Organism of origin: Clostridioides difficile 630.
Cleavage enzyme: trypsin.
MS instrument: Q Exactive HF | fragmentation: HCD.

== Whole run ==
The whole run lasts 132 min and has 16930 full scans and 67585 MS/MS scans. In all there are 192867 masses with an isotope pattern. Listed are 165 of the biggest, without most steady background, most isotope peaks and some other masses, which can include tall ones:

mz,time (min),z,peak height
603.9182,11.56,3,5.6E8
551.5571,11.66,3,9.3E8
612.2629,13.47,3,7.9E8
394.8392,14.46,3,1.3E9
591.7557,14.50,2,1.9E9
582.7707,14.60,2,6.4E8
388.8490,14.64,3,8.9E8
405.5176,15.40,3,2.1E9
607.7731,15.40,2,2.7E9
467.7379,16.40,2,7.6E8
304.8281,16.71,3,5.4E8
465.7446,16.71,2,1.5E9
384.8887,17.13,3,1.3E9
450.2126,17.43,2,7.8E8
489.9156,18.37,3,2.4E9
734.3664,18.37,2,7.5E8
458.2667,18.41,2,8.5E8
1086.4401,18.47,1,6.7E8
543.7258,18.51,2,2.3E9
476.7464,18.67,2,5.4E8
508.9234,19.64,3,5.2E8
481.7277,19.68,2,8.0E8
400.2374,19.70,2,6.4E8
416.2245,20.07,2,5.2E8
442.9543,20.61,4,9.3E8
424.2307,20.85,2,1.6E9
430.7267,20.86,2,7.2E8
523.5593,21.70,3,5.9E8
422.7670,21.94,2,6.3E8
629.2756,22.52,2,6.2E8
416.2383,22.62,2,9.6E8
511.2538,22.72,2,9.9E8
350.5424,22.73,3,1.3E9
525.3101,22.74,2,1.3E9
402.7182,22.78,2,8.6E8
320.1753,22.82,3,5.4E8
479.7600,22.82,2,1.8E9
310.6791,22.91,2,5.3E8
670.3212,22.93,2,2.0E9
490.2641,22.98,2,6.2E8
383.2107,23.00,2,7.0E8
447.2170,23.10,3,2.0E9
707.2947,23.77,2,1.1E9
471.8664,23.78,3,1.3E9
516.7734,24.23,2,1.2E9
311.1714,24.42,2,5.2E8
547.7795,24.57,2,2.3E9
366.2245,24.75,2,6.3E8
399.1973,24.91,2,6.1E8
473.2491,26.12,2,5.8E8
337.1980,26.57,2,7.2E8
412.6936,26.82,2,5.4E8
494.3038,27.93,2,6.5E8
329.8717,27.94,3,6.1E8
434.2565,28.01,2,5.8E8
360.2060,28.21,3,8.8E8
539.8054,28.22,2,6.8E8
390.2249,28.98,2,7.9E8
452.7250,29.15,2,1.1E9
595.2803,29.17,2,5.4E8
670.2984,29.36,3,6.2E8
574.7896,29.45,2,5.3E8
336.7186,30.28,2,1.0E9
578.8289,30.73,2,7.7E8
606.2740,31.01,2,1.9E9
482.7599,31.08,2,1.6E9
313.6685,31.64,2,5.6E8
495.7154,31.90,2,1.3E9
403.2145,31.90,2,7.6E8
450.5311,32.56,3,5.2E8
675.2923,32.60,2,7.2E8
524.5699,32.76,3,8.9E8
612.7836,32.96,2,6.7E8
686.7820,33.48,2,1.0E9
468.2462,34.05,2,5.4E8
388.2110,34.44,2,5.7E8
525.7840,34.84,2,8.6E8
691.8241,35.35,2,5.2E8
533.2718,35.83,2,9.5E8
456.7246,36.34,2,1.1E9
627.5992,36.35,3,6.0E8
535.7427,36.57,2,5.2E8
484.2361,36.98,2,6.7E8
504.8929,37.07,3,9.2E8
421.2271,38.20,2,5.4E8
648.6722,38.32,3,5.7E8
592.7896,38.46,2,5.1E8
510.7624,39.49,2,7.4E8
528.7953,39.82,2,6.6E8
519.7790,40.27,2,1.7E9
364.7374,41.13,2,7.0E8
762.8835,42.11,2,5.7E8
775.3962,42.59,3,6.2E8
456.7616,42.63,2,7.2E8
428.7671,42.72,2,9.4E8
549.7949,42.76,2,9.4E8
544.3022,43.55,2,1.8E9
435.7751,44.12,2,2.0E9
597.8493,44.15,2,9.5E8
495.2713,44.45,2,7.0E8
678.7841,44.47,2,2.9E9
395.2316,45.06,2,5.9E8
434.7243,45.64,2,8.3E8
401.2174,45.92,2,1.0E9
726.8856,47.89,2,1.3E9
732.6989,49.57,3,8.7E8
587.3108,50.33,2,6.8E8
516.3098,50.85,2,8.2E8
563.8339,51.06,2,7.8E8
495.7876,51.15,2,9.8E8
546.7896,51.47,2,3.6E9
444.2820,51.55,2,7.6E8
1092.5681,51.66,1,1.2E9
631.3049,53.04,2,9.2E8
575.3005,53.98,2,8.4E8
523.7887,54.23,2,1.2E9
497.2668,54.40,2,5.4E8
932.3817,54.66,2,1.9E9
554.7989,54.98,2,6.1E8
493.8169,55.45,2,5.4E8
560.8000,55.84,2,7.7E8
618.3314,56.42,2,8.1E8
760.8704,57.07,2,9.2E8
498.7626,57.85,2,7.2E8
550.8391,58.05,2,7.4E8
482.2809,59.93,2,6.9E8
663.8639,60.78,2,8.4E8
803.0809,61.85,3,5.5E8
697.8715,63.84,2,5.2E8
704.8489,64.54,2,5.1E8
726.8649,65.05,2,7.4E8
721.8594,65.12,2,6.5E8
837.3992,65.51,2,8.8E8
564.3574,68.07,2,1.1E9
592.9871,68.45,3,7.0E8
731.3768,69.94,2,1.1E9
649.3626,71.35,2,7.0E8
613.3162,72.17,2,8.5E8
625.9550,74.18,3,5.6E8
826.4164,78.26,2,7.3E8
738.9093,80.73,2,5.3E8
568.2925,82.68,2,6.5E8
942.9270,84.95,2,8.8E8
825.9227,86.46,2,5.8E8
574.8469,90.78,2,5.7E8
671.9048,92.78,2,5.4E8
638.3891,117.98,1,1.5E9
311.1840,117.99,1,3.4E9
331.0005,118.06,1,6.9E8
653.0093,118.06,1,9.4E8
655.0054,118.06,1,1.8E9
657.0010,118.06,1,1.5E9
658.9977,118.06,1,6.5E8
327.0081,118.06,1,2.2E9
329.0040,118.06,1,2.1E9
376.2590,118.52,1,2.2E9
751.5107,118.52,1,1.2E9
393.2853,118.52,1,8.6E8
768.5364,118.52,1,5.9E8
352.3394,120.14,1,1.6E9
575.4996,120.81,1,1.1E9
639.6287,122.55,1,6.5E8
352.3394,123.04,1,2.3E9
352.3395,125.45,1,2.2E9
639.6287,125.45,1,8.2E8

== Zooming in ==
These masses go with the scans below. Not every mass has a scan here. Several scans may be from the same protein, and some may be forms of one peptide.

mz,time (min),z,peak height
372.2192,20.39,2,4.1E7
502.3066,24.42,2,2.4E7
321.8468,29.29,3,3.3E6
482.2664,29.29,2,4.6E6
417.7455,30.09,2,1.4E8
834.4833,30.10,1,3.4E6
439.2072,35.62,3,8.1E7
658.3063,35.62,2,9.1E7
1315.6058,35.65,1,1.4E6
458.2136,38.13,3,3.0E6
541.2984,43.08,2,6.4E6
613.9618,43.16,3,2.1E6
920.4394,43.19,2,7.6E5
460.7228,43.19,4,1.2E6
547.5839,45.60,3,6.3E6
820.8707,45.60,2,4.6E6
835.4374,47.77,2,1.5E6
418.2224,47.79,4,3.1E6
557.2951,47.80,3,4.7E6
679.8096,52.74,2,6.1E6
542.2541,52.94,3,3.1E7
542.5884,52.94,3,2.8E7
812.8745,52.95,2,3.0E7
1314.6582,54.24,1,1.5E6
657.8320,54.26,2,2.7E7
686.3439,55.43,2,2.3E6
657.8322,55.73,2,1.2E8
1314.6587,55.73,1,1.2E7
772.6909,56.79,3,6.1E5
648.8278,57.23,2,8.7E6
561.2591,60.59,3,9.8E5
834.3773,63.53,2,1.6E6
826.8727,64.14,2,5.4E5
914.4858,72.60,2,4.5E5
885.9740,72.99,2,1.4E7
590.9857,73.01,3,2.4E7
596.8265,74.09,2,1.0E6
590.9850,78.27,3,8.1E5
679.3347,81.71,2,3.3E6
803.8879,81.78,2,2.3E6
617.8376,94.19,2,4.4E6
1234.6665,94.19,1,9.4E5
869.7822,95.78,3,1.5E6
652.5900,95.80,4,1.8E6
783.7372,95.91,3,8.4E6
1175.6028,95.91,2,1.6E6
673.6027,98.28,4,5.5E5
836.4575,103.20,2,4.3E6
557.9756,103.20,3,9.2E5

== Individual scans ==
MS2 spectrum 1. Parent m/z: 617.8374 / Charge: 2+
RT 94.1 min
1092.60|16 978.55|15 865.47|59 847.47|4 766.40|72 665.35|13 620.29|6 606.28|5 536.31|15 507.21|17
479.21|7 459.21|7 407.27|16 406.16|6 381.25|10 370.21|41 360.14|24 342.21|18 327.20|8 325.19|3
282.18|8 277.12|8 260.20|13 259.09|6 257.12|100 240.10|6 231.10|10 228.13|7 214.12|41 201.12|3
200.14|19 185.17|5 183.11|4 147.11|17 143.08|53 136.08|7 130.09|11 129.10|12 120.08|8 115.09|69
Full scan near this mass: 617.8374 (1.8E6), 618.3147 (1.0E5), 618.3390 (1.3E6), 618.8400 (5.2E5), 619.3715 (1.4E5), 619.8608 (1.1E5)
Peptide: (carb)-VNLVTEEFIK 0.85 or other 0.15
Source protein: ATP/GTP-binding protein (CD630_32980, Q180E2)
Assignments: 115.09 a1 | 120.08 immonium F | 129.10 y1-H2O | 130.09 y1-NH3 | 143.08 b1 | 147.11 y1 | 183.11 internal VT-H2O | 200.14 internal NL-CO | 201.12 internal VT | 228.13 internal NL | 231.10 internal TE | 240.10 b2-NH3 | 257.12 b2 | 259.09 internal EE | 260.20 y2 | 277.12 internal EF | 327.20 internal NLV | 342.21 a3 | 360.14 internal TEE | 370.21 b3 | 406.16 internal EEF | 407.27 y3 | 459.21 internal VTEE | 507.21 internal TEEF | 536.31 y4 | 665.35 y5 | 766.40 y6 | 865.47 y7 | 978.55 y8 | 1092.60 y9

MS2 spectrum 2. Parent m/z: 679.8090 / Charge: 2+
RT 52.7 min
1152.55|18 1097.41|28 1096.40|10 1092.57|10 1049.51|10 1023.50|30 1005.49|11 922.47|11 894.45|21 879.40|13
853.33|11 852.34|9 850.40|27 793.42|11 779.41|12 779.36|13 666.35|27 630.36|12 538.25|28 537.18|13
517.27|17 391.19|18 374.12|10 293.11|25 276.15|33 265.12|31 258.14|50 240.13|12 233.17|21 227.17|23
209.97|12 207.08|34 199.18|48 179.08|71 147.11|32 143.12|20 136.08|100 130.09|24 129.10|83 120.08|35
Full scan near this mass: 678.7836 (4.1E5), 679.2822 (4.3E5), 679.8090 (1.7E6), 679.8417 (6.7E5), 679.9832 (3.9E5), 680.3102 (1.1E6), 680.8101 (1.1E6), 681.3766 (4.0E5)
Peptide: (carb)-YEEDIKFDEK 0.90
Source protein: ATP/GTP-binding protein (CD630_32980, Q180E2)
Assignments: 120.08 immonium F | 129.10 y1-H2O | 130.09 y1-NH3 | 136.08 immonium Y | 147.11 y1 | 179.08 a1 | 207.08 b1 | 258.14 y2-H2O | 276.15 y2 | 374.12 internal EED | 391.19 y3 | 538.25 y4 | 666.35 y5 | 894.45 y7 | 1005.49 y8-H2O | 1023.50 y8 | 1152.55 y9

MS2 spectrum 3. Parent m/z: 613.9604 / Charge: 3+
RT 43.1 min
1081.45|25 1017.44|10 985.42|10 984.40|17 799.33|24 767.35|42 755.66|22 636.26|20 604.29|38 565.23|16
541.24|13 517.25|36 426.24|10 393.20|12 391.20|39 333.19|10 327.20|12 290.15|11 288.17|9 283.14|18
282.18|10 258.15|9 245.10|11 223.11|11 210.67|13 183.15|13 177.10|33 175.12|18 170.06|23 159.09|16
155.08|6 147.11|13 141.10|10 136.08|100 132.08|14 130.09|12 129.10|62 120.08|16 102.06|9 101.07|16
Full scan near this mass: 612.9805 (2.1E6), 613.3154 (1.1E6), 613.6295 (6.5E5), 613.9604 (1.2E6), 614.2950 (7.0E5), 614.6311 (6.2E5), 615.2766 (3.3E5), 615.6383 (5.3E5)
Peptide: SKHDIIESYYSPNMR 0.90
Source protein: ATP/GTP-binding protein (CD630_32980, Q180E2)
Assignments: 102.06 immonium E | 136.08 immonium Y | 175.12 y1 | 177.10 b3++ | 517.25 y4 | 565.23 y9-NH3++ | 604.29 y5 | 767.35 y6 | 1017.44 y8

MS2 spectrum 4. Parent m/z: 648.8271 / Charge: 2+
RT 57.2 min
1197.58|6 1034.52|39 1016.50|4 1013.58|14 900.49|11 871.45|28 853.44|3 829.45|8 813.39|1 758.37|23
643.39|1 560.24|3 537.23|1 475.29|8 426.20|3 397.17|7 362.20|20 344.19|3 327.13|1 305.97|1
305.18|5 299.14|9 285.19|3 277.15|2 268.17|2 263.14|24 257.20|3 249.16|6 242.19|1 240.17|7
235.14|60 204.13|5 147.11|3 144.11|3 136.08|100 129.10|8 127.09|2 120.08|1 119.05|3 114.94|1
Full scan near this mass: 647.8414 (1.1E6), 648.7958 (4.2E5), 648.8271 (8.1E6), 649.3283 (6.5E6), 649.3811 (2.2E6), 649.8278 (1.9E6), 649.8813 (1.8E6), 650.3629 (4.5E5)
Peptide: VYYLD(-h2o)GEIGTGK 0.70 or VYYLDGE(-h2o)IGTGK 0.20
The fragments leave the site open.
Source protein: ATP/GTP-binding protein (CD630_32980, Q180E2)
Assignments for the leading candidate: 129.10 y1-H2O | 136.08 immonium Y | 147.11 y1 | 204.13 y2 | 235.14 a2 | 249.16 internal YL-CO | 263.14 b2 | 277.15 internal YL | 305.18 y3 | 344.19 y4-H2O | 362.20 y4 | 397.17 internal LD(-h2o)GE | 426.20 b3 | 475.29 y5 | 758.37 y8 | 853.44 y9-H2O | 871.45 y9 | 1016.50 y10-H2O | 1034.52 y10 | 1197.58 y11

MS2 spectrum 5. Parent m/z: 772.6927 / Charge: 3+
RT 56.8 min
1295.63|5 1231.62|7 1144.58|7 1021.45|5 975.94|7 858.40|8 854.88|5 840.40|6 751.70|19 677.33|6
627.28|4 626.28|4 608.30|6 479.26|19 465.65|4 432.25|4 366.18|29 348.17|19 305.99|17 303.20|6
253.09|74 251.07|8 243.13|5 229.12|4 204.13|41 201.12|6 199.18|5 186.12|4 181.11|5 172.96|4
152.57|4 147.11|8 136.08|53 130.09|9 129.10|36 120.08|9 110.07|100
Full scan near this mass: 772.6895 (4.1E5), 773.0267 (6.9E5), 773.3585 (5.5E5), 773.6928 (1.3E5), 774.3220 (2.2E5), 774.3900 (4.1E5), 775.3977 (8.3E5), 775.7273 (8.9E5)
Peptide: HDIIESYYSPNM(ox)RFDEVGK 0.99
Source protein: ATP/GTP-binding protein (CD630_32980, Q180E2)
Assignments: 110.07 immonium H | 120.08 immonium F | 129.10 y1-H2O | 130.09 y1-NH3 | 136.08 immonium Y | 147.11 y1 | 186.12 y2-H2O | 201.12 internal DI-CO | 204.13 y2 | 229.12 internal DI | 243.13 internal IE | 253.09 b2 | 303.20 y3 | 348.17 b6++ | 366.18 b3 | 432.25 y4 | 479.26 b4 | 608.30 b5 | 677.33 b6-H2O | 840.40 b7-H2O | 854.88 y14++ | 858.40 b7 | 975.94 y16++ | 1021.45 b8 | 1144.58 y10-CH4SO

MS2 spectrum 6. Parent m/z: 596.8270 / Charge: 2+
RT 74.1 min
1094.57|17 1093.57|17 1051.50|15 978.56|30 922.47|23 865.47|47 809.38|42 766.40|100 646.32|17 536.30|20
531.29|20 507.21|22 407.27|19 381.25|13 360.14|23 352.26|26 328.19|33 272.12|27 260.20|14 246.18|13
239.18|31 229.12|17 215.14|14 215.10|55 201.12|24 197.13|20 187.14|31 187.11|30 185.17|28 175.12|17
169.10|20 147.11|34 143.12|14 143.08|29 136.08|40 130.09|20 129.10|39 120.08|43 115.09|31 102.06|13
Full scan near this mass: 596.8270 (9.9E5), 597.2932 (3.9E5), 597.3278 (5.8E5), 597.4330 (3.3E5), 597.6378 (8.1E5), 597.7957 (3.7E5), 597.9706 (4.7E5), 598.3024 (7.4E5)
Against scan 1, this peptide measures about 42.02 Da lighter. Shared peaks include scan 1's y1, y2, y3, y4, y6, y7 and y8. Shifted by that mass: scan 1's b2 to 215.10, b3 to 328.19.
Peptide: VN(deam)LVTEEFIK 0.99
Source protein: ATP/GTP-binding protein (CD630_32980, Q180E2)
Assignments: 102.06 immonium E | 120.08 immonium F | 129.10 y1-H2O | 130.09 y1-NH3 | 147.11 y1 | 187.11 a2 | 201.12 internal VT | 215.10 b2 | 229.12 internal N(deam)L | 260.20 y2 | 328.19 b3 | 360.14 internal TEE | 407.27 y3 | 507.21 internal TEEF | 536.30 y4 | 766.40 y6 | 865.47 y7 | 978.56 y8 | 1093.57 y9 | 1094.57 y9 13C

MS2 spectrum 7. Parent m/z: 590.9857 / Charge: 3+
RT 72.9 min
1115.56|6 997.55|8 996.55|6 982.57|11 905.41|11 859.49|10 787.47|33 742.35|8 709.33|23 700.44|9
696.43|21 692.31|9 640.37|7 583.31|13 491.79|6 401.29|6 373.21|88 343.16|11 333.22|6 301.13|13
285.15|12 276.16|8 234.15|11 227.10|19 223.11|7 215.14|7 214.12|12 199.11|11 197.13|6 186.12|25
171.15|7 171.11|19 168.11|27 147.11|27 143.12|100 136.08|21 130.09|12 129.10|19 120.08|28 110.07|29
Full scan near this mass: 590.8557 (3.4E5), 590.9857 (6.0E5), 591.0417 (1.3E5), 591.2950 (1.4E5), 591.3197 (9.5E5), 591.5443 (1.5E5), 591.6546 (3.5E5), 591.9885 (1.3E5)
Peptide: GLNVEVYHYPLIPEK 0.99
Source protein: ATP/GTP-binding protein (CD630_32980, Q180E2)
Assignments: 110.07 immonium H | 129.10 y1-H2O | 130.09 y1-NH3 | 136.08 immonium Y | 143.12 a2 | 147.11 y1 | 171.11 b2 | 186.12 internal NV-CO | 199.11 internal PE-CO | 214.12 internal NV | 227.10 internal PE | 276.16 y2 | 285.15 b3 | 301.13 internal YH | 343.16 internal NVE | 373.21 y3 | 696.43 y6 | 859.49 y7 | 996.55 y8 | 997.55 y8 13C

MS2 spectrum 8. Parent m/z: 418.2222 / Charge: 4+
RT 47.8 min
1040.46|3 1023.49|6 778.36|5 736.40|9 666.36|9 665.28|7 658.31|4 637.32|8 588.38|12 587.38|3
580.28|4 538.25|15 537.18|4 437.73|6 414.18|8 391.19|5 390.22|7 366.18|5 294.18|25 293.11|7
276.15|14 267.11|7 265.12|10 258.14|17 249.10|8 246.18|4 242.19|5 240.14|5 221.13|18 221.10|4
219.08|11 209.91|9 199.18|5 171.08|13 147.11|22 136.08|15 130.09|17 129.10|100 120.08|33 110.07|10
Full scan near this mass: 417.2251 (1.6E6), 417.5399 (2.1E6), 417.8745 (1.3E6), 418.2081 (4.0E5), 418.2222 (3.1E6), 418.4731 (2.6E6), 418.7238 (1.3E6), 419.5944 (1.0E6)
Relative to scan 2, this peptide measures about 311.26 Da heavier. Shared peaks include scan 2's y1, y2, y4, y5 and y8.
Peptide: LLKYEEDIKFDEK 0.99
Source protein: ATP/GTP-binding protein (CD630_32980, Q180E2)
Assignments: 120.08 immonium F | 129.10 y1-H2O | 130.09 y1-NH3 | 136.08 immonium Y | 147.11 y1 | 199.18 a2 | 258.14 y2-H2O | 276.15 y2 | 390.22 y6++ | 537.18 internal YEED | 538.25 y4 | 658.31 y10++ | 666.36 y5 | 1023.49 y8

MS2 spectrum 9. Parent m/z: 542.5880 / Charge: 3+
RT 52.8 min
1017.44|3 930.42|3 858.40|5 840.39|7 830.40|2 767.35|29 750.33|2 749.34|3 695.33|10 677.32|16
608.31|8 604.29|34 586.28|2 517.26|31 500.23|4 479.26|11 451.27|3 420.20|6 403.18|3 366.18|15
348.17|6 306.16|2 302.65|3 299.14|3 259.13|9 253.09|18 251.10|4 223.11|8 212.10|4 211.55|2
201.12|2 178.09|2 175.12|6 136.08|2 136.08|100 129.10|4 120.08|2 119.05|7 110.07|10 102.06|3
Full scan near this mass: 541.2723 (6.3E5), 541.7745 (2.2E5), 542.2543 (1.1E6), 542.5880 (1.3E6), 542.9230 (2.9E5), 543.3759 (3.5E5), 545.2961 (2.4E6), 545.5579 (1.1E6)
Peptide: HDIIESYYSPNMR at M+1 0.99
Source protein: ATP/GTP-binding protein (CD630_32980, Q180E2)
Assignments: 102.06 immonium E | 110.07 immonium H | 136.08 immonium Y | 175.12 y1 | 212.10 internal PN | 223.11 internal SY-CO | 251.10 internal SY | 253.09 b2 | 259.13 y4++ | 302.65 y5++ | 306.16 y2 | 348.17 b6++ | 366.18 b3 | 403.18 y3-NH3 | 420.20 y3 | 451.27 a4 | 479.26 b4 | 500.23 y4-NH3 | 517.26 y4 | 586.28 y5-H2O | 604.29 y5 | 608.31 b5 | 677.32 b6-H2O | 695.33 b6 | 749.34 y6-H2O | 750.33 y6-NH3 | 767.35 y6 | 840.39 b7-H2O | 858.40 b7 | 930.42 y7 | 1017.44 y8

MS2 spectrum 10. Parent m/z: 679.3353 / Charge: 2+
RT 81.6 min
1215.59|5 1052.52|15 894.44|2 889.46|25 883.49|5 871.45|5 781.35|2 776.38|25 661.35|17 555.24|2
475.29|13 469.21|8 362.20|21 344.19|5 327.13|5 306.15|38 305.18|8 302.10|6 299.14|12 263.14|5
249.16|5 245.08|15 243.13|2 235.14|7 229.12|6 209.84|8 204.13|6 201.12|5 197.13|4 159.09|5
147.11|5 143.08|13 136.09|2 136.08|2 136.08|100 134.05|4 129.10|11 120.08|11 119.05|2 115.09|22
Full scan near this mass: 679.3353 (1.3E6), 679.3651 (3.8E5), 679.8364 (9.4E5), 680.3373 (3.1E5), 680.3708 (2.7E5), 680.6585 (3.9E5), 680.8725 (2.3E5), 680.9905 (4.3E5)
Peptide: (carb)-VYYLDGEIGTGK 0.85 or other 0.15
Source protein: ATP/GTP-binding protein (CD630_32980, Q180E2)
Assignments: 115.09 a1 | 129.10 y1-H2O | 136.08 immonium Y | 143.08 b1 | 147.11 y1 | 201.12 internal LD-CO | 204.13 y2 | 229.12 internal LD | 243.13 internal EI | 299.14 internal YY-CO | 302.10 internal DGE | 305.18 y3 | 306.15 b2 | 327.13 internal YY | 344.19 y4-H2O | 362.20 y4 | 469.21 b3 | 475.29 y5 | 555.24 internal YYLD | 661.35 y7 | 776.38 y8 | 871.45 y9-H2O | 889.46 y9 | 1052.52 y10 | 1215.59 y11

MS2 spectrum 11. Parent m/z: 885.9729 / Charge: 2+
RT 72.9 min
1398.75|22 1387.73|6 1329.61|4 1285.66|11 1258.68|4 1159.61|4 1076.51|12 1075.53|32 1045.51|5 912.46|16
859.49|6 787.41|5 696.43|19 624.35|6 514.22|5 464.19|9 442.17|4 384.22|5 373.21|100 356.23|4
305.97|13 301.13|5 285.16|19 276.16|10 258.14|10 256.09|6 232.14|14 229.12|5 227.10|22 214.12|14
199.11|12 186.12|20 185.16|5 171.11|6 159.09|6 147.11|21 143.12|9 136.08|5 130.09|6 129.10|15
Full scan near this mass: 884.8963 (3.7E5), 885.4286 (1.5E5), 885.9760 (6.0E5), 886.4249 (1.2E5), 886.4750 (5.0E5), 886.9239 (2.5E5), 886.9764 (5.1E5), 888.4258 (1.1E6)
Same neutral mass as scan 7, in a different charge state and at about the same time. Recurring here: that scan's b2, b3, y1, y2, y3, y6 and y7.
Peptide: GLNVEVYHYPLIPEK 0.99
Source protein: ATP/GTP-binding protein (CD630_32980, Q180E2)
Assignments: 129.10 y1-H2O | 130.09 y1-NH3 | 136.08 immonium Y | 143.12 a2 | 147.11 y1 | 171.11 b2 | 186.12 internal NV-CO | 199.11 internal PE-CO | 214.12 internal NV | 227.10 internal PE | 229.12 internal VE | 258.14 y2-H2O | 276.16 y2 | 285.16 b3 | 301.13 internal YH | 356.23 a4 | 373.21 y3 | 384.22 b4 | 464.19 internal YHY | 696.43 y6 | 859.49 y7 | 912.46 b8 | 1075.53 b9 | 1159.61 y9 | 1258.68 y10 | 1285.66 b11 | 1387.73 y11 | 1398.75 b12

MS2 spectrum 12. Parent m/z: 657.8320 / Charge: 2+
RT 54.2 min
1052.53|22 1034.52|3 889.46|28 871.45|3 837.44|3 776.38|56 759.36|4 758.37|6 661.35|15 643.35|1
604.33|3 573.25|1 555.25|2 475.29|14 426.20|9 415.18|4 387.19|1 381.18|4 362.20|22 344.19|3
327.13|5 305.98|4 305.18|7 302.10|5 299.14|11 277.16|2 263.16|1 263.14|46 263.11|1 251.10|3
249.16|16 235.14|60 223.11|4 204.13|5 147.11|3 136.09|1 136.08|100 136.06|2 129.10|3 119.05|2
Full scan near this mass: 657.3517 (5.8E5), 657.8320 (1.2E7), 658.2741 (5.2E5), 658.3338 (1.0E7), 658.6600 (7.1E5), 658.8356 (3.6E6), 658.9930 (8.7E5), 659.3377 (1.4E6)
Relative to scan 10, this peptide measures about 43.01 Da lighter. Recurring here: scan 10's y2, y3, y4, y5, y7, y8, y9 and y10. Moved by the same mass: that scan's b2 to 263.14, b3 to 426.20.
Peptide: VYYLDGEIGTGK 0.99
Source protein: ATP/GTP-binding protein (CD630_32980, Q180E2)
Assignments: 129.10 y1-H2O | 136.08 immonium Y | 147.11 y1 | 204.13 y2 | 235.14 a2 | 249.16 internal YL-CO | 263.14 b2 | 277.16 internal YL | 299.14 internal YY-CO | 302.10 internal DGE | 305.18 y3 | 327.13 internal YY | 344.19 y4-H2O | 362.20 y4 | 415.18 internal LDGE | 426.20 b3 | 475.29 y5 | 555.25 internal YYLD | 604.33 y6 | 643.35 y7-H2O | 661.35 y7 | 758.37 y8-H2O | 759.36 y8-NH3 | 776.38 y8 | 871.45 y9-H2O | 889.46 y9 | 1034.52 y10-H2O | 1052.53 y10

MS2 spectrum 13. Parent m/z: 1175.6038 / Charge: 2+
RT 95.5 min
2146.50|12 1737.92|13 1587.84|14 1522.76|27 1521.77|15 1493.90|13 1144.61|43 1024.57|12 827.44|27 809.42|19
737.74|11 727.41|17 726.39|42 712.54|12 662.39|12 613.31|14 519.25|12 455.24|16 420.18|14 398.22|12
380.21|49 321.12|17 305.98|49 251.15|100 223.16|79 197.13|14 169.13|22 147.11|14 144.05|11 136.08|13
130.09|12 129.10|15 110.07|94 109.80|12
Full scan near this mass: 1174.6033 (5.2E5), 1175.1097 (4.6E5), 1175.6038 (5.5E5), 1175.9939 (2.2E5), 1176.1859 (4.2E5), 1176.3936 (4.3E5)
Peptide: HLFGSAITPVGC(cam)LDYTENILK at M+2 0.90
Source protein: ATP/GTP-binding protein (CD630_32980, Q180E2)
Assignments: 110.07 immonium H | 129.10 y1-H2O | 130.09 y1-NH3 | 136.08 immonium Y | 147.11 y1 | 169.13 internal PV-CO | 197.13 internal PV | 223.16 a2 | 251.15 b2 | 380.21 b3-H2O | 398.22 b3 | 455.24 b4 | 613.31 b6 | 726.39 b7 | 809.42 b8-H2O | 827.44 b8

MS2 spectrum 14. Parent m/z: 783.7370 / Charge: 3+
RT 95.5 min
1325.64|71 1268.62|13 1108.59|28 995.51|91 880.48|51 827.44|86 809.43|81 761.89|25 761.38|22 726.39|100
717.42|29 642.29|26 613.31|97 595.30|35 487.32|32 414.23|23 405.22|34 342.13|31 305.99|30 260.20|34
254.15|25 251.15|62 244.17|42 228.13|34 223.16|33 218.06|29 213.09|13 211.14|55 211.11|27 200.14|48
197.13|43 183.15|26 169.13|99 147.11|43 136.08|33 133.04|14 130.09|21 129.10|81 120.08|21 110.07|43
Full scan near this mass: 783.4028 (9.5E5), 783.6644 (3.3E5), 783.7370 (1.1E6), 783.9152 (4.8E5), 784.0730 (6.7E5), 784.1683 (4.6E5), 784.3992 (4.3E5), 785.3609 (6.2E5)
Peptide: HLFGSAITPVGC(cam)LDYTENILK at M+1 0.99
Source protein: ATP/GTP-binding protein (CD630_32980, Q180E2)
Assignments: 110.07 immonium H | 120.08 immonium F | 129.10 y1-H2O | 130.09 y1-NH3 | 133.04 immonium C(cam) | 136.08 immonium Y | 147.11 y1 | 169.13 internal PV-CO | 197.13 internal PV | 200.14 internal NI-CO | 218.06 internal GC(cam) | 223.16 a2 | 228.13 internal NI | 244.17 y4++ | 251.15 b2 | 254.15 internal PVG | 260.20 y2 | 405.22 b8-H2O++ | 414.23 b8++ | 487.32 y4 | 595.30 b6-H2O | 613.31 b6 | 642.29 internal PVGC(cam)LD | 717.42 y6 | 726.39 b7 | 761.38 y13++ | 809.43 b8-H2O | 827.44 b8 | 880.48 y7 | 995.51 y8 | 1108.59 y9 | 1268.62 y10 | 1325.64 y11

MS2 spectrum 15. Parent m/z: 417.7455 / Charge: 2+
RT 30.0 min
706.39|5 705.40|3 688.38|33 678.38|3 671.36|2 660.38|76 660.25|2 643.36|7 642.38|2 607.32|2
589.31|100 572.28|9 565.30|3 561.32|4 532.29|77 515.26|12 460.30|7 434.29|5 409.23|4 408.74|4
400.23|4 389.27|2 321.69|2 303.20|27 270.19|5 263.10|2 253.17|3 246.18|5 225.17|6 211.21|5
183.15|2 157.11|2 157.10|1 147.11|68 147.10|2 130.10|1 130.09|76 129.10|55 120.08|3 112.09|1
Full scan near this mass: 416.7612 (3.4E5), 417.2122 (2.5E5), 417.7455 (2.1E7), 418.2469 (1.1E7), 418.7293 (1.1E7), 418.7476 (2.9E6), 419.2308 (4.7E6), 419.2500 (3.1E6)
Peptide: RLFDGVK 0.99
Source protein: ATP/GTP-binding protein (CD630_32980, Q180E2)
Assignments: 112.09 immonium R-NH3 | 120.08 immonium F | 129.10 y1-H2O | 130.09 y1-NH3 | 147.11 y1 | 157.10 internal GV | 246.18 y2 | 253.17 b2-NH3 | 263.10 internal FD | 270.19 b2 | 303.20 y3 | 389.27 a3 | 400.23 b3-NH3 | 408.74 parent-H2O++ | 409.23 parent-NH3++ | 515.26 b4-NH3 | 532.29 b4 | 561.32 a5 | 565.30 y5 | 572.28 b5-NH3 | 589.31 b5 | 660.38 a6 | 671.36 b6-NH3 | 678.38 y6 | 688.38 b6

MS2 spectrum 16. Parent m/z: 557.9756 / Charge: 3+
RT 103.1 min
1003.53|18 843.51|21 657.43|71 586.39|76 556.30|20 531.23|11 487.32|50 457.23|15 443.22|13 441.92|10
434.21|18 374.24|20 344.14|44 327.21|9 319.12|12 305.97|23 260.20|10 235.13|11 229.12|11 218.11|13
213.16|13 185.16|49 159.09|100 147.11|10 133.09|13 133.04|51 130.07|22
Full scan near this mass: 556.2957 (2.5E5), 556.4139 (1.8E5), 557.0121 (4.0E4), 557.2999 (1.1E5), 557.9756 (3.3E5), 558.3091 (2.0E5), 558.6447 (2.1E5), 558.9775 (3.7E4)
Peptide: VLDDLIC(cam)WAVLNLK 0.99
Source protein: ATP/GTP-binding protein (CD630_32980, Q180E2)
Assignments: 133.04 immonium C(cam) | 147.11 y1 | 159.09 immonium W | 185.16 a2 | 213.16 b2 | 229.12 internal LD | 260.20 y2 | 344.14 internal LDD | 374.24 y3 | 443.22 b4 | 457.23 internal LDDL | 487.32 y4 | 531.23 internal IC(cam)WA | 556.30 b5 | 586.39 y5 | 657.43 y6 | 843.51 y7 | 1003.53 y8

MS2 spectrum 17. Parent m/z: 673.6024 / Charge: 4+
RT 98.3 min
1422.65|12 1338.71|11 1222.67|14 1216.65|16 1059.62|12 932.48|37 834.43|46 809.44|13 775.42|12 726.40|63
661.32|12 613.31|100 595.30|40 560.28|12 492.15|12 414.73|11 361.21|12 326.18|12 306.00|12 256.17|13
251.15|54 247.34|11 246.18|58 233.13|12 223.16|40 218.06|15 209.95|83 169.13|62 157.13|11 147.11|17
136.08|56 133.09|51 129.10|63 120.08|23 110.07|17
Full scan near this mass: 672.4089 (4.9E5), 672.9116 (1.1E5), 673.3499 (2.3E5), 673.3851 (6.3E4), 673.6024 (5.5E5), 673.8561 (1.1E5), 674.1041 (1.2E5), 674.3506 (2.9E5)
Peptide: HLFGSAITPVGC(cam)LDYTENILKDVK at M+1 0.90
Source protein: ATP/GTP-binding protein (CD630_32980, Q180E2)
Assignments: 110.07 immonium H | 120.08 immonium F | 129.10 y1-H2O | 136.08 immonium Y | 147.11 y1 | 218.06 internal GC(cam) | 223.16 a2 | 246.18 y2 | 251.15 b2 | 361.21 y3 | 595.30 b6-H2O | 613.31 b6 | 726.40 b7 | 809.44 b8-H2O | 834.43 y14++ | 932.48 y16++ | 1059.62 y9 | 1222.67 y10

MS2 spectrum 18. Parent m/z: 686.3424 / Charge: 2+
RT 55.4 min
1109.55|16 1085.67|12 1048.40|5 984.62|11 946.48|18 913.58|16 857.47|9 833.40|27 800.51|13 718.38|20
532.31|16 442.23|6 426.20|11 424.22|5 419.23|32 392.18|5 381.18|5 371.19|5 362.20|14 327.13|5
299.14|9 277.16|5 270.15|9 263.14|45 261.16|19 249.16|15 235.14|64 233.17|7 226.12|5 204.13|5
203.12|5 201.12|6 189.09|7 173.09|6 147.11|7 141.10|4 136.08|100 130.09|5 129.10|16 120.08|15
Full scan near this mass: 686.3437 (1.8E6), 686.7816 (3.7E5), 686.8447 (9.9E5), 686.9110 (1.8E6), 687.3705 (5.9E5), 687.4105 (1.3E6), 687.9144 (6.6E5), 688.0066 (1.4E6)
Peptide: no reliable match

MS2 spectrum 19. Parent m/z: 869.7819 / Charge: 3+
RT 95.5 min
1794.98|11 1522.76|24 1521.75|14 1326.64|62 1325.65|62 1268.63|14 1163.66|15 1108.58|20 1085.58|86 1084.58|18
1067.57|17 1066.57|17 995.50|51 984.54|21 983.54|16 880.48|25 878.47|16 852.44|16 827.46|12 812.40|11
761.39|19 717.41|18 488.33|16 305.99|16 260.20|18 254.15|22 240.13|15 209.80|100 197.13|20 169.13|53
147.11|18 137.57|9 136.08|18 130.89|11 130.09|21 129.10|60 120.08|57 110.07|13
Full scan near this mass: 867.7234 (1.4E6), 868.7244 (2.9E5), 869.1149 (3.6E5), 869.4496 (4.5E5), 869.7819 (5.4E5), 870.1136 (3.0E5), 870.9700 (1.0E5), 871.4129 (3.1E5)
Peptide: EKHLFGSAITPVGC(cam)LDYTENILK at M+2 0.90
Source protein: ATP/GTP-binding protein (CD630_32980, Q180E2)
Assignments: 110.07 immonium H | 120.08 immonium F | 129.10 y1-H2O | 130.09 y1-NH3 | 136.08 immonium Y | 147.11 y1 | 169.13 internal PV-CO | 197.13 internal PV | 240.13 b2-H2O | 254.15 internal PVG | 260.20 y2 | 717.41 y6 | 761.39 y13++ | 852.44 b8-H2O | 880.48 y7 | 983.54 b9 | 984.54 b9 13C | 995.50 y8 | 1066.57 b10-H2O | 1067.57 b10-NH3 | 1084.58 b10 | 1085.58 b10 13C | 1108.58 y9 | 1268.63 y10 | 1325.65 y11 | 1326.64 y11 13C | 1521.75 y13 | 1522.76 y13 13C

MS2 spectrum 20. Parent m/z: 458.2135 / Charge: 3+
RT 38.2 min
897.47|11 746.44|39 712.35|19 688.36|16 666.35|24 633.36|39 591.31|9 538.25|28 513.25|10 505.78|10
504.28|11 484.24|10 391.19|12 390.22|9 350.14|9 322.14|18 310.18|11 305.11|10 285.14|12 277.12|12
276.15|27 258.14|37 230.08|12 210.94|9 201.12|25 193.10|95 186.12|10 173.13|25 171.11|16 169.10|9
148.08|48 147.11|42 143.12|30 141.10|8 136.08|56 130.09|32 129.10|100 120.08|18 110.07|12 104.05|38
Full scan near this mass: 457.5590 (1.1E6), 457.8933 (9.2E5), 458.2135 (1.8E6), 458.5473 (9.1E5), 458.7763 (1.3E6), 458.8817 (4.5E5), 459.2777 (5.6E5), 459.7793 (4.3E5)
Against scan 2, the neutral mass is about 14.02 Da heavier. Recurring here: scan 2's y1, y2, y4 and y5.
Peptide: (cam)-YEEDIKFDEK 0.70 or other 0.30
Source protein: ATP/GTP-binding protein (CD630_32980, Q180E2), if the peptide is right
Assignments: 120.08 immonium F | 129.10 y1-H2O | 130.09 y1-NH3 | 136.08 immonium Y | 147.11 y1 | 193.10 a1 | 258.14 y2-H2O | 276.15 y2 | 322.14 a2 | 350.14 b2 | 390.22 y6++ | 504.28 internal DIKF | 538.25 y4 | 666.35 y5

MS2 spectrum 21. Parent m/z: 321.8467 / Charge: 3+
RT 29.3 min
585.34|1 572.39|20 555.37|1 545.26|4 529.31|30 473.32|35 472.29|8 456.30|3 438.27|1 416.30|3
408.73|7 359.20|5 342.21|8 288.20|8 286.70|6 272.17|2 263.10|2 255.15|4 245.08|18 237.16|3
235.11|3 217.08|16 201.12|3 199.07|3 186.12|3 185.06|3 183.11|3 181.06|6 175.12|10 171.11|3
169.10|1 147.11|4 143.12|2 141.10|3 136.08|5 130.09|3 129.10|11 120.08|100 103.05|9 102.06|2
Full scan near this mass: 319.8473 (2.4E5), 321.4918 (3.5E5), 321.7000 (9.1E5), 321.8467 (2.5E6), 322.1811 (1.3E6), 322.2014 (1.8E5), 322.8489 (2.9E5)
Peptide: FDEVGKLR 0.99
Source protein: ATP/GTP-binding protein (CD630_32980, Q180E2)
Assignments: 102.06 immonium E | 120.08 immonium F | 175.12 y1 | 186.12 internal GK | 217.08 internal DE-CO | 235.11 a2 | 237.16 y4++ | 245.08 internal DE | 263.10 b2 | 286.70 y5++ | 288.20 y2 | 342.21 y6-H2O++ | 408.73 y7++ | 416.30 y3 | 456.30 y4-NH3 | 473.32 y4 | 555.37 y5-NH3 | 572.39 y5

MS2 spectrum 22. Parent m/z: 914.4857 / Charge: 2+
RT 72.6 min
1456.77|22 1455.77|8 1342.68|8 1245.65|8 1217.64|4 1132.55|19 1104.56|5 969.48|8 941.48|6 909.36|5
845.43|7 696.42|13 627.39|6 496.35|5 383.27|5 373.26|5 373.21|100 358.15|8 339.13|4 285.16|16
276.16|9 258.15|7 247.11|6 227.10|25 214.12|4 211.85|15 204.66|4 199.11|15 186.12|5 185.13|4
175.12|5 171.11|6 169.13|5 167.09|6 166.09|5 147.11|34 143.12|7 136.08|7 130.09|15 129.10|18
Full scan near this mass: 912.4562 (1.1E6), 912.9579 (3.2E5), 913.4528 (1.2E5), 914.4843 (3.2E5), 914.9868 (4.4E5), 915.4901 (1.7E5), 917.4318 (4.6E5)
Relative to scan 7, this peptide measures about 57.02 Da heavier. The peaks in common include scan 7's b2, b3, y1, y2, y3 and y6.
Peptide: GLNVEVYH(cam)YPLIPEK 0.65 or GLNVE(cam)VYHYPLIPEK 0.10 or other 0.25
The fragments leave the site open.
Source protein: ATP/GTP-binding protein (CD630_32980, Q180E2), if the peptide is right
Assignments for the leading candidate: 129.10 y1-H2O | 130.09 y1-NH3 | 136.08 immonium Y | 143.12 a2 | 147.11 y1 | 171.11 b2 | 186.12 internal NV-CO | 199.11 internal PE-CO | 214.12 internal NV | 227.10 internal PE | 258.15 y2-H2O | 276.16 y2 | 285.16 b3 | 373.21 y3 | 696.42 y6 | 941.48 a8 | 969.48 b8 | 1132.55 b9 | 1342.68 b11 | 1455.77 b12

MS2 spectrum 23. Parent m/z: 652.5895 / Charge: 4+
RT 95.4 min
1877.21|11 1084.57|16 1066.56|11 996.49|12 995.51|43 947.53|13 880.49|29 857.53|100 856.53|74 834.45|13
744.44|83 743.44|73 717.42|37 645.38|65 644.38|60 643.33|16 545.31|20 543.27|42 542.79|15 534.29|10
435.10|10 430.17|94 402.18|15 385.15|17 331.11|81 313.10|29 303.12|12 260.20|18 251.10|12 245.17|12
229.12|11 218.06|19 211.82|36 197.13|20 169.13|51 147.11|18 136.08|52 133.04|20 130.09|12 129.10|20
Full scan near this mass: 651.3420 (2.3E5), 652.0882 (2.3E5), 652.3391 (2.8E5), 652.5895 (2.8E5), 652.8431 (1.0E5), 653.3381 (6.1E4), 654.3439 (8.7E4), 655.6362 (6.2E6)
Peptide: EKHLFGSAITPVGC(cam)LDYTENILK at M+2 0.90
Source protein: ATP/GTP-binding protein (CD630_32980, Q180E2)
Assignments: 129.10 y1-H2O | 130.09 y1-NH3 | 133.04 immonium C(cam) | 136.08 immonium Y | 147.11 y1 | 260.20 y2 | 542.79 b10++ | 717.42 y6 | 880.49 y7 | 995.51 y8 | 1066.56 b10-H2O | 1084.57 b10

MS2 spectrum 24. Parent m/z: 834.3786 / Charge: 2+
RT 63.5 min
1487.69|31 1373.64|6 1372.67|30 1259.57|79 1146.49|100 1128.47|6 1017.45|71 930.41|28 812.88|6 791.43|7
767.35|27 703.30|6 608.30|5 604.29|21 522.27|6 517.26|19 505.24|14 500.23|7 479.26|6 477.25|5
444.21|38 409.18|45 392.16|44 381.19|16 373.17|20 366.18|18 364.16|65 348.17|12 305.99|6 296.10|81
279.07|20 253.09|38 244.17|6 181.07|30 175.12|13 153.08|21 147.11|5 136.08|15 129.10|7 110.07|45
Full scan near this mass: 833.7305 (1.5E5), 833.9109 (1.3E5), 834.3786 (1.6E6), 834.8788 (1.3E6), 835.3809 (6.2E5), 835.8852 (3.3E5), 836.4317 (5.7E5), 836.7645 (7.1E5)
Relative to scan 3, the neutral mass is about 172.12 Da lighter. Shared peaks include that scan's y1, y4, y5, y6 and y8.
Peptide: (carb)-HDIIESYYSPNMR 0.90
Source protein: ATP/GTP-binding protein (CD630_32980, Q180E2)
Assignments: 110.07 immonium H | 136.08 immonium Y | 153.08 a1 | 175.12 y1 | 181.07 b1 | 296.10 b2 | 381.19 a3 | 409.18 b3 | 500.23 y4-NH3 | 517.26 y4 | 522.27 b4 | 604.29 y5 | 767.35 y6 | 930.41 y7 | 1017.45 y8 | 1128.47 y9-H2O | 1146.49 y9 | 1259.57 y10 | 1372.67 y11 | 1487.69 y12

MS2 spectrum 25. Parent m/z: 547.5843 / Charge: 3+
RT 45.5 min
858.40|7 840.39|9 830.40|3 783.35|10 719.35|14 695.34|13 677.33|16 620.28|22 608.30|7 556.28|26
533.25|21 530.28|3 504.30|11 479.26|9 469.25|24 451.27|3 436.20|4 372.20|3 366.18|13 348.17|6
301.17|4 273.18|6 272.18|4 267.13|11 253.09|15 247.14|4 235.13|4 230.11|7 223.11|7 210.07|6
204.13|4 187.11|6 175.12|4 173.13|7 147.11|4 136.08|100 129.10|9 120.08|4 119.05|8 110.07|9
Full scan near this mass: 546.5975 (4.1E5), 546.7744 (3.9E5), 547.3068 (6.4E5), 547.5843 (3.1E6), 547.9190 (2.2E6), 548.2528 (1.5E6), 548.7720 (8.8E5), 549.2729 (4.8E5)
Compared with scan 5, this peptide measures about 675.33 Da lighter. Shared peaks include scan 5's b2, b3, b4, b5, b6++ and b7.
Peptide: HDIIESYYSPNM(ox)R 0.99
Source protein: ATP/GTP-binding protein (CD630_32980, Q180E2)
Assignments: 110.07 immonium H | 136.08 immonium Y | 175.12 y1 | 235.13 y4-CH4SO++ | 253.09 b2 | 267.13 y4++ | 348.17 b6++ | 366.18 b3 | 372.20 y3-CH4SO | 436.20 y3 | 451.27 a4 | 469.25 y4-CH4SO | 479.26 b4 | 533.25 y4 | 556.28 y5-CH4SO | 608.30 b5 | 620.28 y5 | 677.33 b6-H2O | 695.34 b6 | 719.35 y6-CH4SO | 783.35 y6 | 830.40 a7 | 840.39 b7-H2O | 858.40 b7

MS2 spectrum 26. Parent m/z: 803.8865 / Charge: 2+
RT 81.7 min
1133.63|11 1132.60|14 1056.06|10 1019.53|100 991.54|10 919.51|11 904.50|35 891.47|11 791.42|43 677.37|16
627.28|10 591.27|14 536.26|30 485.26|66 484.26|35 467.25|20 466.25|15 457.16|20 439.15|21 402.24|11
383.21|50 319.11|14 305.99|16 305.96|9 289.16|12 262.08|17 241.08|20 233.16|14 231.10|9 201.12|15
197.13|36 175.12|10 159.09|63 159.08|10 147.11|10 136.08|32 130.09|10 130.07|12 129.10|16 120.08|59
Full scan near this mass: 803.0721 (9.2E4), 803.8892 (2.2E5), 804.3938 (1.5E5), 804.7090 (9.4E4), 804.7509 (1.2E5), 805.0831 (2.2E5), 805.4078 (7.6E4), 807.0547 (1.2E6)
Peptide: EEDTIDLNQFLNR 0.99
Source protein: ATP/GTP-binding protein (CD630_32980, Q180E2)
Assignments: 120.08 immonium F | 175.12 y1 | 231.10 a2 | 241.08 b2-H2O | 289.16 y2 | 402.24 y3 | 457.16 b4-H2O | 677.37 y5 | 791.42 y6 | 904.50 y7 | 1019.53 y8 | 1132.60 y9

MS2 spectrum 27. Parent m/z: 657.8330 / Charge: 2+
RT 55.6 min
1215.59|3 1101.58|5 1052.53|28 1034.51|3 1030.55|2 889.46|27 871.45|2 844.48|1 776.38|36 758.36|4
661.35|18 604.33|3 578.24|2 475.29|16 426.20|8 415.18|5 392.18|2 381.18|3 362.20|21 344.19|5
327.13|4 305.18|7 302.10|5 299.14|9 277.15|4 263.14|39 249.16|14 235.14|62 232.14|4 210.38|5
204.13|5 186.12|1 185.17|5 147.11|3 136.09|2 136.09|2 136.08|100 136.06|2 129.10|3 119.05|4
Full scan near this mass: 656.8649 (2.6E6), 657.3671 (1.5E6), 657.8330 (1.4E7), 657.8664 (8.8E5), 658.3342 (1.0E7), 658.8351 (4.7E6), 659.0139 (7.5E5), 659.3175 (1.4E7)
The same precursor as scan 12. Recurring here: that scan's y3, y4, y5, y6, y7, y8, y9 and y10.
Peptide: VYYLDGEIGTGK 0.99
Source protein: ATP/GTP-binding protein (CD630_32980, Q180E2)
Assignments: 129.10 y1-H2O | 136.08 immonium Y | 147.11 y1 | 186.12 y2-H2O | 204.13 y2 | 235.14 a2 | 249.16 internal YL-CO | 263.14 b2 | 277.15 internal YL | 299.14 internal YY-CO | 302.10 internal DGE | 305.18 y3 | 327.13 internal YY | 344.19 y4-H2O | 362.20 y4 | 392.18 internal YLD | 415.18 internal LDGE | 426.20 b3 | 475.29 y5 | 604.33 y6 | 661.35 y7 | 758.36 y8-H2O | 776.38 y8 | 871.45 y9-H2O | 889.46 y9 | 1034.51 y10-H2O | 1052.53 y10 | 1215.59 y11

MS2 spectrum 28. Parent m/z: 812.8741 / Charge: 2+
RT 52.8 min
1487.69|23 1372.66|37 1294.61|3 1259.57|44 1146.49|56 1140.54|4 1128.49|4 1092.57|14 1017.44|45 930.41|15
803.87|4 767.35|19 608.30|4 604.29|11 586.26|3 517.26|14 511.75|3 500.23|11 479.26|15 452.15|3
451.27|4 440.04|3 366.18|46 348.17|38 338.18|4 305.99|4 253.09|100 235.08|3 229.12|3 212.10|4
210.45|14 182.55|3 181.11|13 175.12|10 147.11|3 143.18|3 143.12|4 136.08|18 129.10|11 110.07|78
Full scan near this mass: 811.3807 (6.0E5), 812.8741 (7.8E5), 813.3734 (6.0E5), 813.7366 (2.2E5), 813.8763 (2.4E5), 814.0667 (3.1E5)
Compared with scan 25, this peptide measures about 16.00 Da lighter. Shared peaks include that scan's b2, b3, b4, b5, b6++ and y1. Moved by the same mass: that scan's y4 to 517.26, y5 to 604.29, y6 to 767.35.
Peptide: HDIIESYYSPNMR 0.99
Source protein: ATP/GTP-binding protein (CD630_32980, Q180E2)
Assignments: 110.07 immonium H | 136.08 immonium Y | 175.12 y1 | 212.10 internal PN | 229.12 internal DI | 235.08 b2-H2O | 253.09 b2 | 338.18 a3 | 348.17 b6++ | 366.18 b3 | 451.27 a4 | 479.26 b4 | 500.23 y4-NH3 | 517.26 y4 | 604.29 y5 | 608.30 b5 | 767.35 y6 | 803.87 parent-H2O++ | 930.41 y7 | 1017.44 y8 | 1128.49 y9-H2O | 1146.49 y9 | 1259.57 y10 | 1372.66 y11 | 1487.69 y12

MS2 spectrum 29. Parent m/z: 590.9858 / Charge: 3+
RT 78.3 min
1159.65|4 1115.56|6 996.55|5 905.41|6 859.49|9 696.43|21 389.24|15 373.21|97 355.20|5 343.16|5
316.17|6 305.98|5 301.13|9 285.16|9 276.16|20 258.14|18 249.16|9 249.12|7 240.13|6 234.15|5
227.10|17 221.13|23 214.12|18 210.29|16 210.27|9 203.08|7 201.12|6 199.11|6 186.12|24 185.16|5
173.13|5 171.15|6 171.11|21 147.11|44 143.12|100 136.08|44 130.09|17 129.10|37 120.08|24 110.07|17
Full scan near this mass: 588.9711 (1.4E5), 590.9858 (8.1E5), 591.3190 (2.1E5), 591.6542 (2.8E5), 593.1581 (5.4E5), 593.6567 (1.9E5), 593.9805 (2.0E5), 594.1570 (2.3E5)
The same precursor as scan 7, but 5 min later. Shared peaks include scan 7's b2, b3, y1, y2, y3, y6, y7 and y8.
Peptide: GLNVEVYHYPLIPEK 0.99
Source protein: ATP/GTP-binding protein (CD630_32980, Q180E2)
Assignments: 110.07 immonium H | 129.10 y1-H2O | 130.09 y1-NH3 | 136.08 immonium Y | 143.12 a2 | 147.11 y1 | 171.11 b2 | 186.12 internal NV-CO | 199.11 internal PE-CO | 214.12 internal NV | 227.10 internal PE | 258.14 y2-H2O | 276.16 y2 | 285.16 b3 | 301.13 internal YH | 343.16 internal NVE | 355.20 y3-H2O | 373.21 y3 | 696.43 y6 | 859.49 y7 | 996.55 y8

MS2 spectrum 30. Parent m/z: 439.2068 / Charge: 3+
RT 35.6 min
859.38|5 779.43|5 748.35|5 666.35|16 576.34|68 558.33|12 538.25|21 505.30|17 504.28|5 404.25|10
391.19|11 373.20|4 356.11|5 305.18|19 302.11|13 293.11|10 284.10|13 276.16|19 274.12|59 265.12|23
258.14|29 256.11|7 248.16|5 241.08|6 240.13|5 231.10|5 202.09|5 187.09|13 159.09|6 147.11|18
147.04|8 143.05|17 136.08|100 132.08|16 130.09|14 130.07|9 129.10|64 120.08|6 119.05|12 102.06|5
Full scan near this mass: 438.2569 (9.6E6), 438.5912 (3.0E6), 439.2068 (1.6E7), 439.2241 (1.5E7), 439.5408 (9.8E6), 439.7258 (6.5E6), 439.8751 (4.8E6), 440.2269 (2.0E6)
Compared with scan 2, the neutral mass is about 43.00 Da lighter. Recurring here: that scan's y1, y2, y4 and y5.
Peptide: YEEDIKFDEK 0.99
Source protein: ATP/GTP-binding protein (CD630_32980, Q180E2)
Assignments: 102.06 immonium E | 120.08 immonium F | 129.10 y1-H2O | 130.07 y2-NH3++ | 130.09 y1-NH3 | 136.08 immonium Y | 147.11 y1 | 187.09 y3-H2O++ | 258.14 y2-H2O | 265.12 a2 | 276.16 y2 | 293.11 b2 | 504.28 internal DIKF | 538.25 y4 | 666.35 y5 | 779.43 y6
Likely interfering peptide: DWATVGTK (2+, m/z 439.22): 248.16 y2 | 302.11 b2 | 305.18 y3 | 404.25 y4 | 505.30 y5 | 576.34 y6

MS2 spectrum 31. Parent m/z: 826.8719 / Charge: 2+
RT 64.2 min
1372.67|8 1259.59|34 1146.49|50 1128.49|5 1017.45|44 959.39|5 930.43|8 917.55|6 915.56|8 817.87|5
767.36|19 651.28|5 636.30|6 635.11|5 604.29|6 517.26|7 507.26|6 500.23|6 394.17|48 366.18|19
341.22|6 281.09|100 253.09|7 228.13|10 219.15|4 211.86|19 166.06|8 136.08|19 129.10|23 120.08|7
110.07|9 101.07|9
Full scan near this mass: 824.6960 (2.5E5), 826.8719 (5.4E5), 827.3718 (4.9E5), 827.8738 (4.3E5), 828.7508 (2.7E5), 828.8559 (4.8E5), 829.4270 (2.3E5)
Compared with scan 28, the neutral mass is about 28.00 Da heavier. Shared peaks include scan 28's y4, y5, y6, y7, y8, y9, y10 and y11. Moved by the same mass: scan 28's b2 to 281.09, b3 to 394.17, b4 to 507.26, b5 to 636.30.
Peptide: (fo)-HDIIESYYSPNMR 0.90
Source protein: ATP/GTP-binding protein (CD630_32980, Q180E2)
Assignments: 110.07 immonium H | 136.08 immonium Y | 166.06 b1 | 253.09 a2 | 281.09 b2 | 366.18 a3 | 394.17 b3 | 500.23 y4-NH3 | 507.26 b4 | 517.26 y4 | 604.29 y5 | 636.30 b5 | 767.36 y6 | 817.87 parent-H2O++ | 930.43 y7 | 1017.45 y8 | 1128.49 y9-H2O | 1146.49 y9 | 1259.59 y10 | 1372.67 y11

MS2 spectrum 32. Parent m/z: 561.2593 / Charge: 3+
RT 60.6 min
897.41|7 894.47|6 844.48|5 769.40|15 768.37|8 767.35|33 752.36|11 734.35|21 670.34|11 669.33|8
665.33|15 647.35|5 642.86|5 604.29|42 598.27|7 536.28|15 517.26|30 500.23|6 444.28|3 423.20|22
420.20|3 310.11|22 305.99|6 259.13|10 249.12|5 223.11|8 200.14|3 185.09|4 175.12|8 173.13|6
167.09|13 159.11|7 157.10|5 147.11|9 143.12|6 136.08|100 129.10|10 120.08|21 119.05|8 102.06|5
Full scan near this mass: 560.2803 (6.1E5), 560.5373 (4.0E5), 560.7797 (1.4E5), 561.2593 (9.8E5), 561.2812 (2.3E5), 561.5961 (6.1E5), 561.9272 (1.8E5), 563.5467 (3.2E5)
Peptide: H(cam)DIIESYYSPNMR 0.45 or (cam)-HDIIESYYSPNMR 0.25 or other 0.30
The fragments leave the site open.
Source protein: ATP/GTP-binding protein (CD630_32980, Q180E2), if the peptide is right
Assignments for the leading candidate: 102.06 immonium E | 136.08 immonium Y | 157.10 internal SP-CO | 167.09 a1 | 175.12 y1 | 185.09 internal SP | 259.13 y4++ | 310.11 b2 | 420.20 y3 | 423.20 b3 | 500.23 y4-NH3 | 517.26 y4 | 536.28 b4 | 604.29 y5 | 665.33 b5 | 734.35 b6-H2O | 752.36 b6 | 767.35 y6 | 897.41 b7-H2O

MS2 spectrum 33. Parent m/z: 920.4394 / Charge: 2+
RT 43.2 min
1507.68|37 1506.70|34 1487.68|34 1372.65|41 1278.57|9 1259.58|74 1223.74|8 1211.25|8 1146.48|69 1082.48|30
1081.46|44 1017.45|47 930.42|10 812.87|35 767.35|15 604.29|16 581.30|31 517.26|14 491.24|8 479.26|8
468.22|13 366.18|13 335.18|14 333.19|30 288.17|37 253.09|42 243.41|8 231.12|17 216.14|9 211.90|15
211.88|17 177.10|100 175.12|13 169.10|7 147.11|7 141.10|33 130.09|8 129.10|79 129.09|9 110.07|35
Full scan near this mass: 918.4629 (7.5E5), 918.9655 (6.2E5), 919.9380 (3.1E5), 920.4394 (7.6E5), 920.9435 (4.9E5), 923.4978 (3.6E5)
Same neutral mass as scan 3, in a different charge state and at about the same time. Shared peaks include scan 3's y1, y4, y5, y6 and y8.
Peptide: SKHDIIESYYSPNMR 0.99
Source protein: ATP/GTP-binding protein (CD630_32980, Q180E2)
Assignments: 110.07 immonium H | 175.12 y1 | 216.14 b2 | 253.09 internal HD | 335.18 b3-H2O | 366.18 internal HDI | 468.22 b4 | 479.26 internal HDII | 517.26 y4 | 581.30 b5 | 604.29 y5 | 767.35 y6 | 812.87 y13++ | 930.42 y7 | 1017.45 y8 | 1146.48 y9 | 1259.58 y10 | 1372.65 y11 | 1487.68 y12

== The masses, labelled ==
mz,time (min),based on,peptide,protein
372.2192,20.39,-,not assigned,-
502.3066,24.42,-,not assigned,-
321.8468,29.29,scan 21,FDEVGKLR,ATP/GTP-binding protein (Q180E2)
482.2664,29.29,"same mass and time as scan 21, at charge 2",FDEVGKLR,ATP/GTP-binding protein (Q180E2)
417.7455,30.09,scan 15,RLFDGVK,ATP/GTP-binding protein (Q180E2)
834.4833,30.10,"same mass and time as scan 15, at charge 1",RLFDGVK,ATP/GTP-binding protein (Q180E2)
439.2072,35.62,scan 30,YEEDIKFDEK,ATP/GTP-binding protein (Q180E2)
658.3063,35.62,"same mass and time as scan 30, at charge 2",YEEDIKFDEK,ATP/GTP-binding protein (Q180E2)
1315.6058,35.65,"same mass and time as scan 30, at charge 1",YEEDIKFDEK,ATP/GTP-binding protein (Q180E2)
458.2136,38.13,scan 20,(cam)-YEEDIKFDEK (uncertain),"ATP/GTP-binding protein (Q180E2), if the peptide is right"
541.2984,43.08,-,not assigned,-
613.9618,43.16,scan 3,SKHDIIESYYSPNMR,ATP/GTP-binding protein (Q180E2)
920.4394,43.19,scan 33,SKHDIIESYYSPNMR,ATP/GTP-binding protein (Q180E2)
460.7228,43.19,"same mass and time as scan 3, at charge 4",SKHDIIESYYSPNMR,ATP/GTP-binding protein (Q180E2)
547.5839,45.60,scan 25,HDIIESYYSPNM(ox)R,ATP/GTP-binding protein (Q180E2)
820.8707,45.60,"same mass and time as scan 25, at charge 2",HDIIESYYSPNM(ox)R,ATP/GTP-binding protein (Q180E2)
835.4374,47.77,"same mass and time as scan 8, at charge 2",LLKYEEDIKFDEK,ATP/GTP-binding protein (Q180E2)
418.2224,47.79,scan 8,LLKYEEDIKFDEK,ATP/GTP-binding protein (Q180E2)
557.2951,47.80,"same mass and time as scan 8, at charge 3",LLKYEEDIKFDEK,ATP/GTP-binding protein (Q180E2)
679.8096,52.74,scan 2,(carb)-YEEDIKFDEK,ATP/GTP-binding protein (Q180E2)
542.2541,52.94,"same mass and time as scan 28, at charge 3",HDIIESYYSPNMR,ATP/GTP-binding protein (Q180E2)
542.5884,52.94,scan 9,HDIIESYYSPNMR at M+1,ATP/GTP-binding protein (Q180E2)
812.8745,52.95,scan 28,HDIIESYYSPNMR,ATP/GTP-binding protein (Q180E2)
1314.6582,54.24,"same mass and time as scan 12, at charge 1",VYYLDGEIGTGK,ATP/GTP-binding protein (Q180E2)
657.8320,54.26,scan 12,VYYLDGEIGTGK,ATP/GTP-binding protein (Q180E2)
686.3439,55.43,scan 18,not assigned,-
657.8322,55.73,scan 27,VYYLDGEIGTGK,ATP/GTP-binding protein (Q180E2)
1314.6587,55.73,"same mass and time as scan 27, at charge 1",VYYLDGEIGTGK,ATP/GTP-binding protein (Q180E2)
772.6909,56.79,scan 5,HDIIESYYSPNM(ox)RFDEVGK,ATP/GTP-binding protein (Q180E2)
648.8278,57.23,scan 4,VYYLD(-h2o)GEIGTGK (site uncertain),ATP/GTP-binding protein (Q180E2)
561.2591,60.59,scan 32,H(cam)DIIESYYSPNMR (only a guess),"ATP/GTP-binding protein (Q180E2), if the peptide is right"
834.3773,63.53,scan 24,(carb)-HDIIESYYSPNMR,ATP/GTP-binding protein (Q180E2)
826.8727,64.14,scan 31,(fo)-HDIIESYYSPNMR,ATP/GTP-binding protein (Q180E2)
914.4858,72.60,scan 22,GLNVEVYH(cam)YPLIPEK (uncertain),"ATP/GTP-binding protein (Q180E2), if the peptide is right"
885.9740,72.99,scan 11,GLNVEVYHYPLIPEK,ATP/GTP-binding protein (Q180E2)
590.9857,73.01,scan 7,GLNVEVYHYPLIPEK,ATP/GTP-binding protein (Q180E2)
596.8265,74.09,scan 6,VN(deam)LVTEEFIK,ATP/GTP-binding protein (Q180E2)
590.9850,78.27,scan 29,GLNVEVYHYPLIPEK,ATP/GTP-binding protein (Q180E2)
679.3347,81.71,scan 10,(carb)-VYYLDGEIGTGK,ATP/GTP-binding protein (Q180E2)
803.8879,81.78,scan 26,EEDTIDLNQFLNR,ATP/GTP-binding protein (Q180E2)
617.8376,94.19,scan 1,(carb)-VNLVTEEFIK,ATP/GTP-binding protein (Q180E2)
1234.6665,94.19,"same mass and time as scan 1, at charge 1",(carb)-VNLVTEEFIK,ATP/GTP-binding protein (Q180E2)
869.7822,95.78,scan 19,EKHLFGSAITPVGC(cam)LDYTENILK at M+2,ATP/GTP-binding protein (Q180E2)
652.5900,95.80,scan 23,EKHLFGSAITPVGC(cam)LDYTENILK at M+2,ATP/GTP-binding protein (Q180E2)
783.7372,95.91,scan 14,HLFGSAITPVGC(cam)LDYTENILK at M+1,ATP/GTP-binding protein (Q180E2)
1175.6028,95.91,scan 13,HLFGSAITPVGC(cam)LDYTENILK at M+2,ATP/GTP-binding protein (Q180E2)
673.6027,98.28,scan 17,HLFGSAITPVGC(cam)LDYTENILKDVK at M+1,ATP/GTP-binding protein (Q180E2)
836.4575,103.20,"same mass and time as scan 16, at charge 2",VLDDLIC(cam)WAVLNLK,ATP/GTP-binding protein (Q180E2)
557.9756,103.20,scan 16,VLDDLIC(cam)WAVLNLK,ATP/GTP-binding protein (Q180E2)

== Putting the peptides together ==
- Scans 1, 2, 3, 4, 5, 6, 7, 8, 9, 10, 11, 12, 13, 14, 15, 16, 17, 19, 21, 23, 24, 25, 26, 27, 28, 29, 30, 31 and 33: 15 peptides of ATP/GTP-binding protein (CD630_32980, Q180E2). These scans cover residues 166-182, 190-215, 217-228, 243-257, 278-290, 293-319 and 323-345 of its 359 residues. Scans 20, 22 and 32 may belong here too.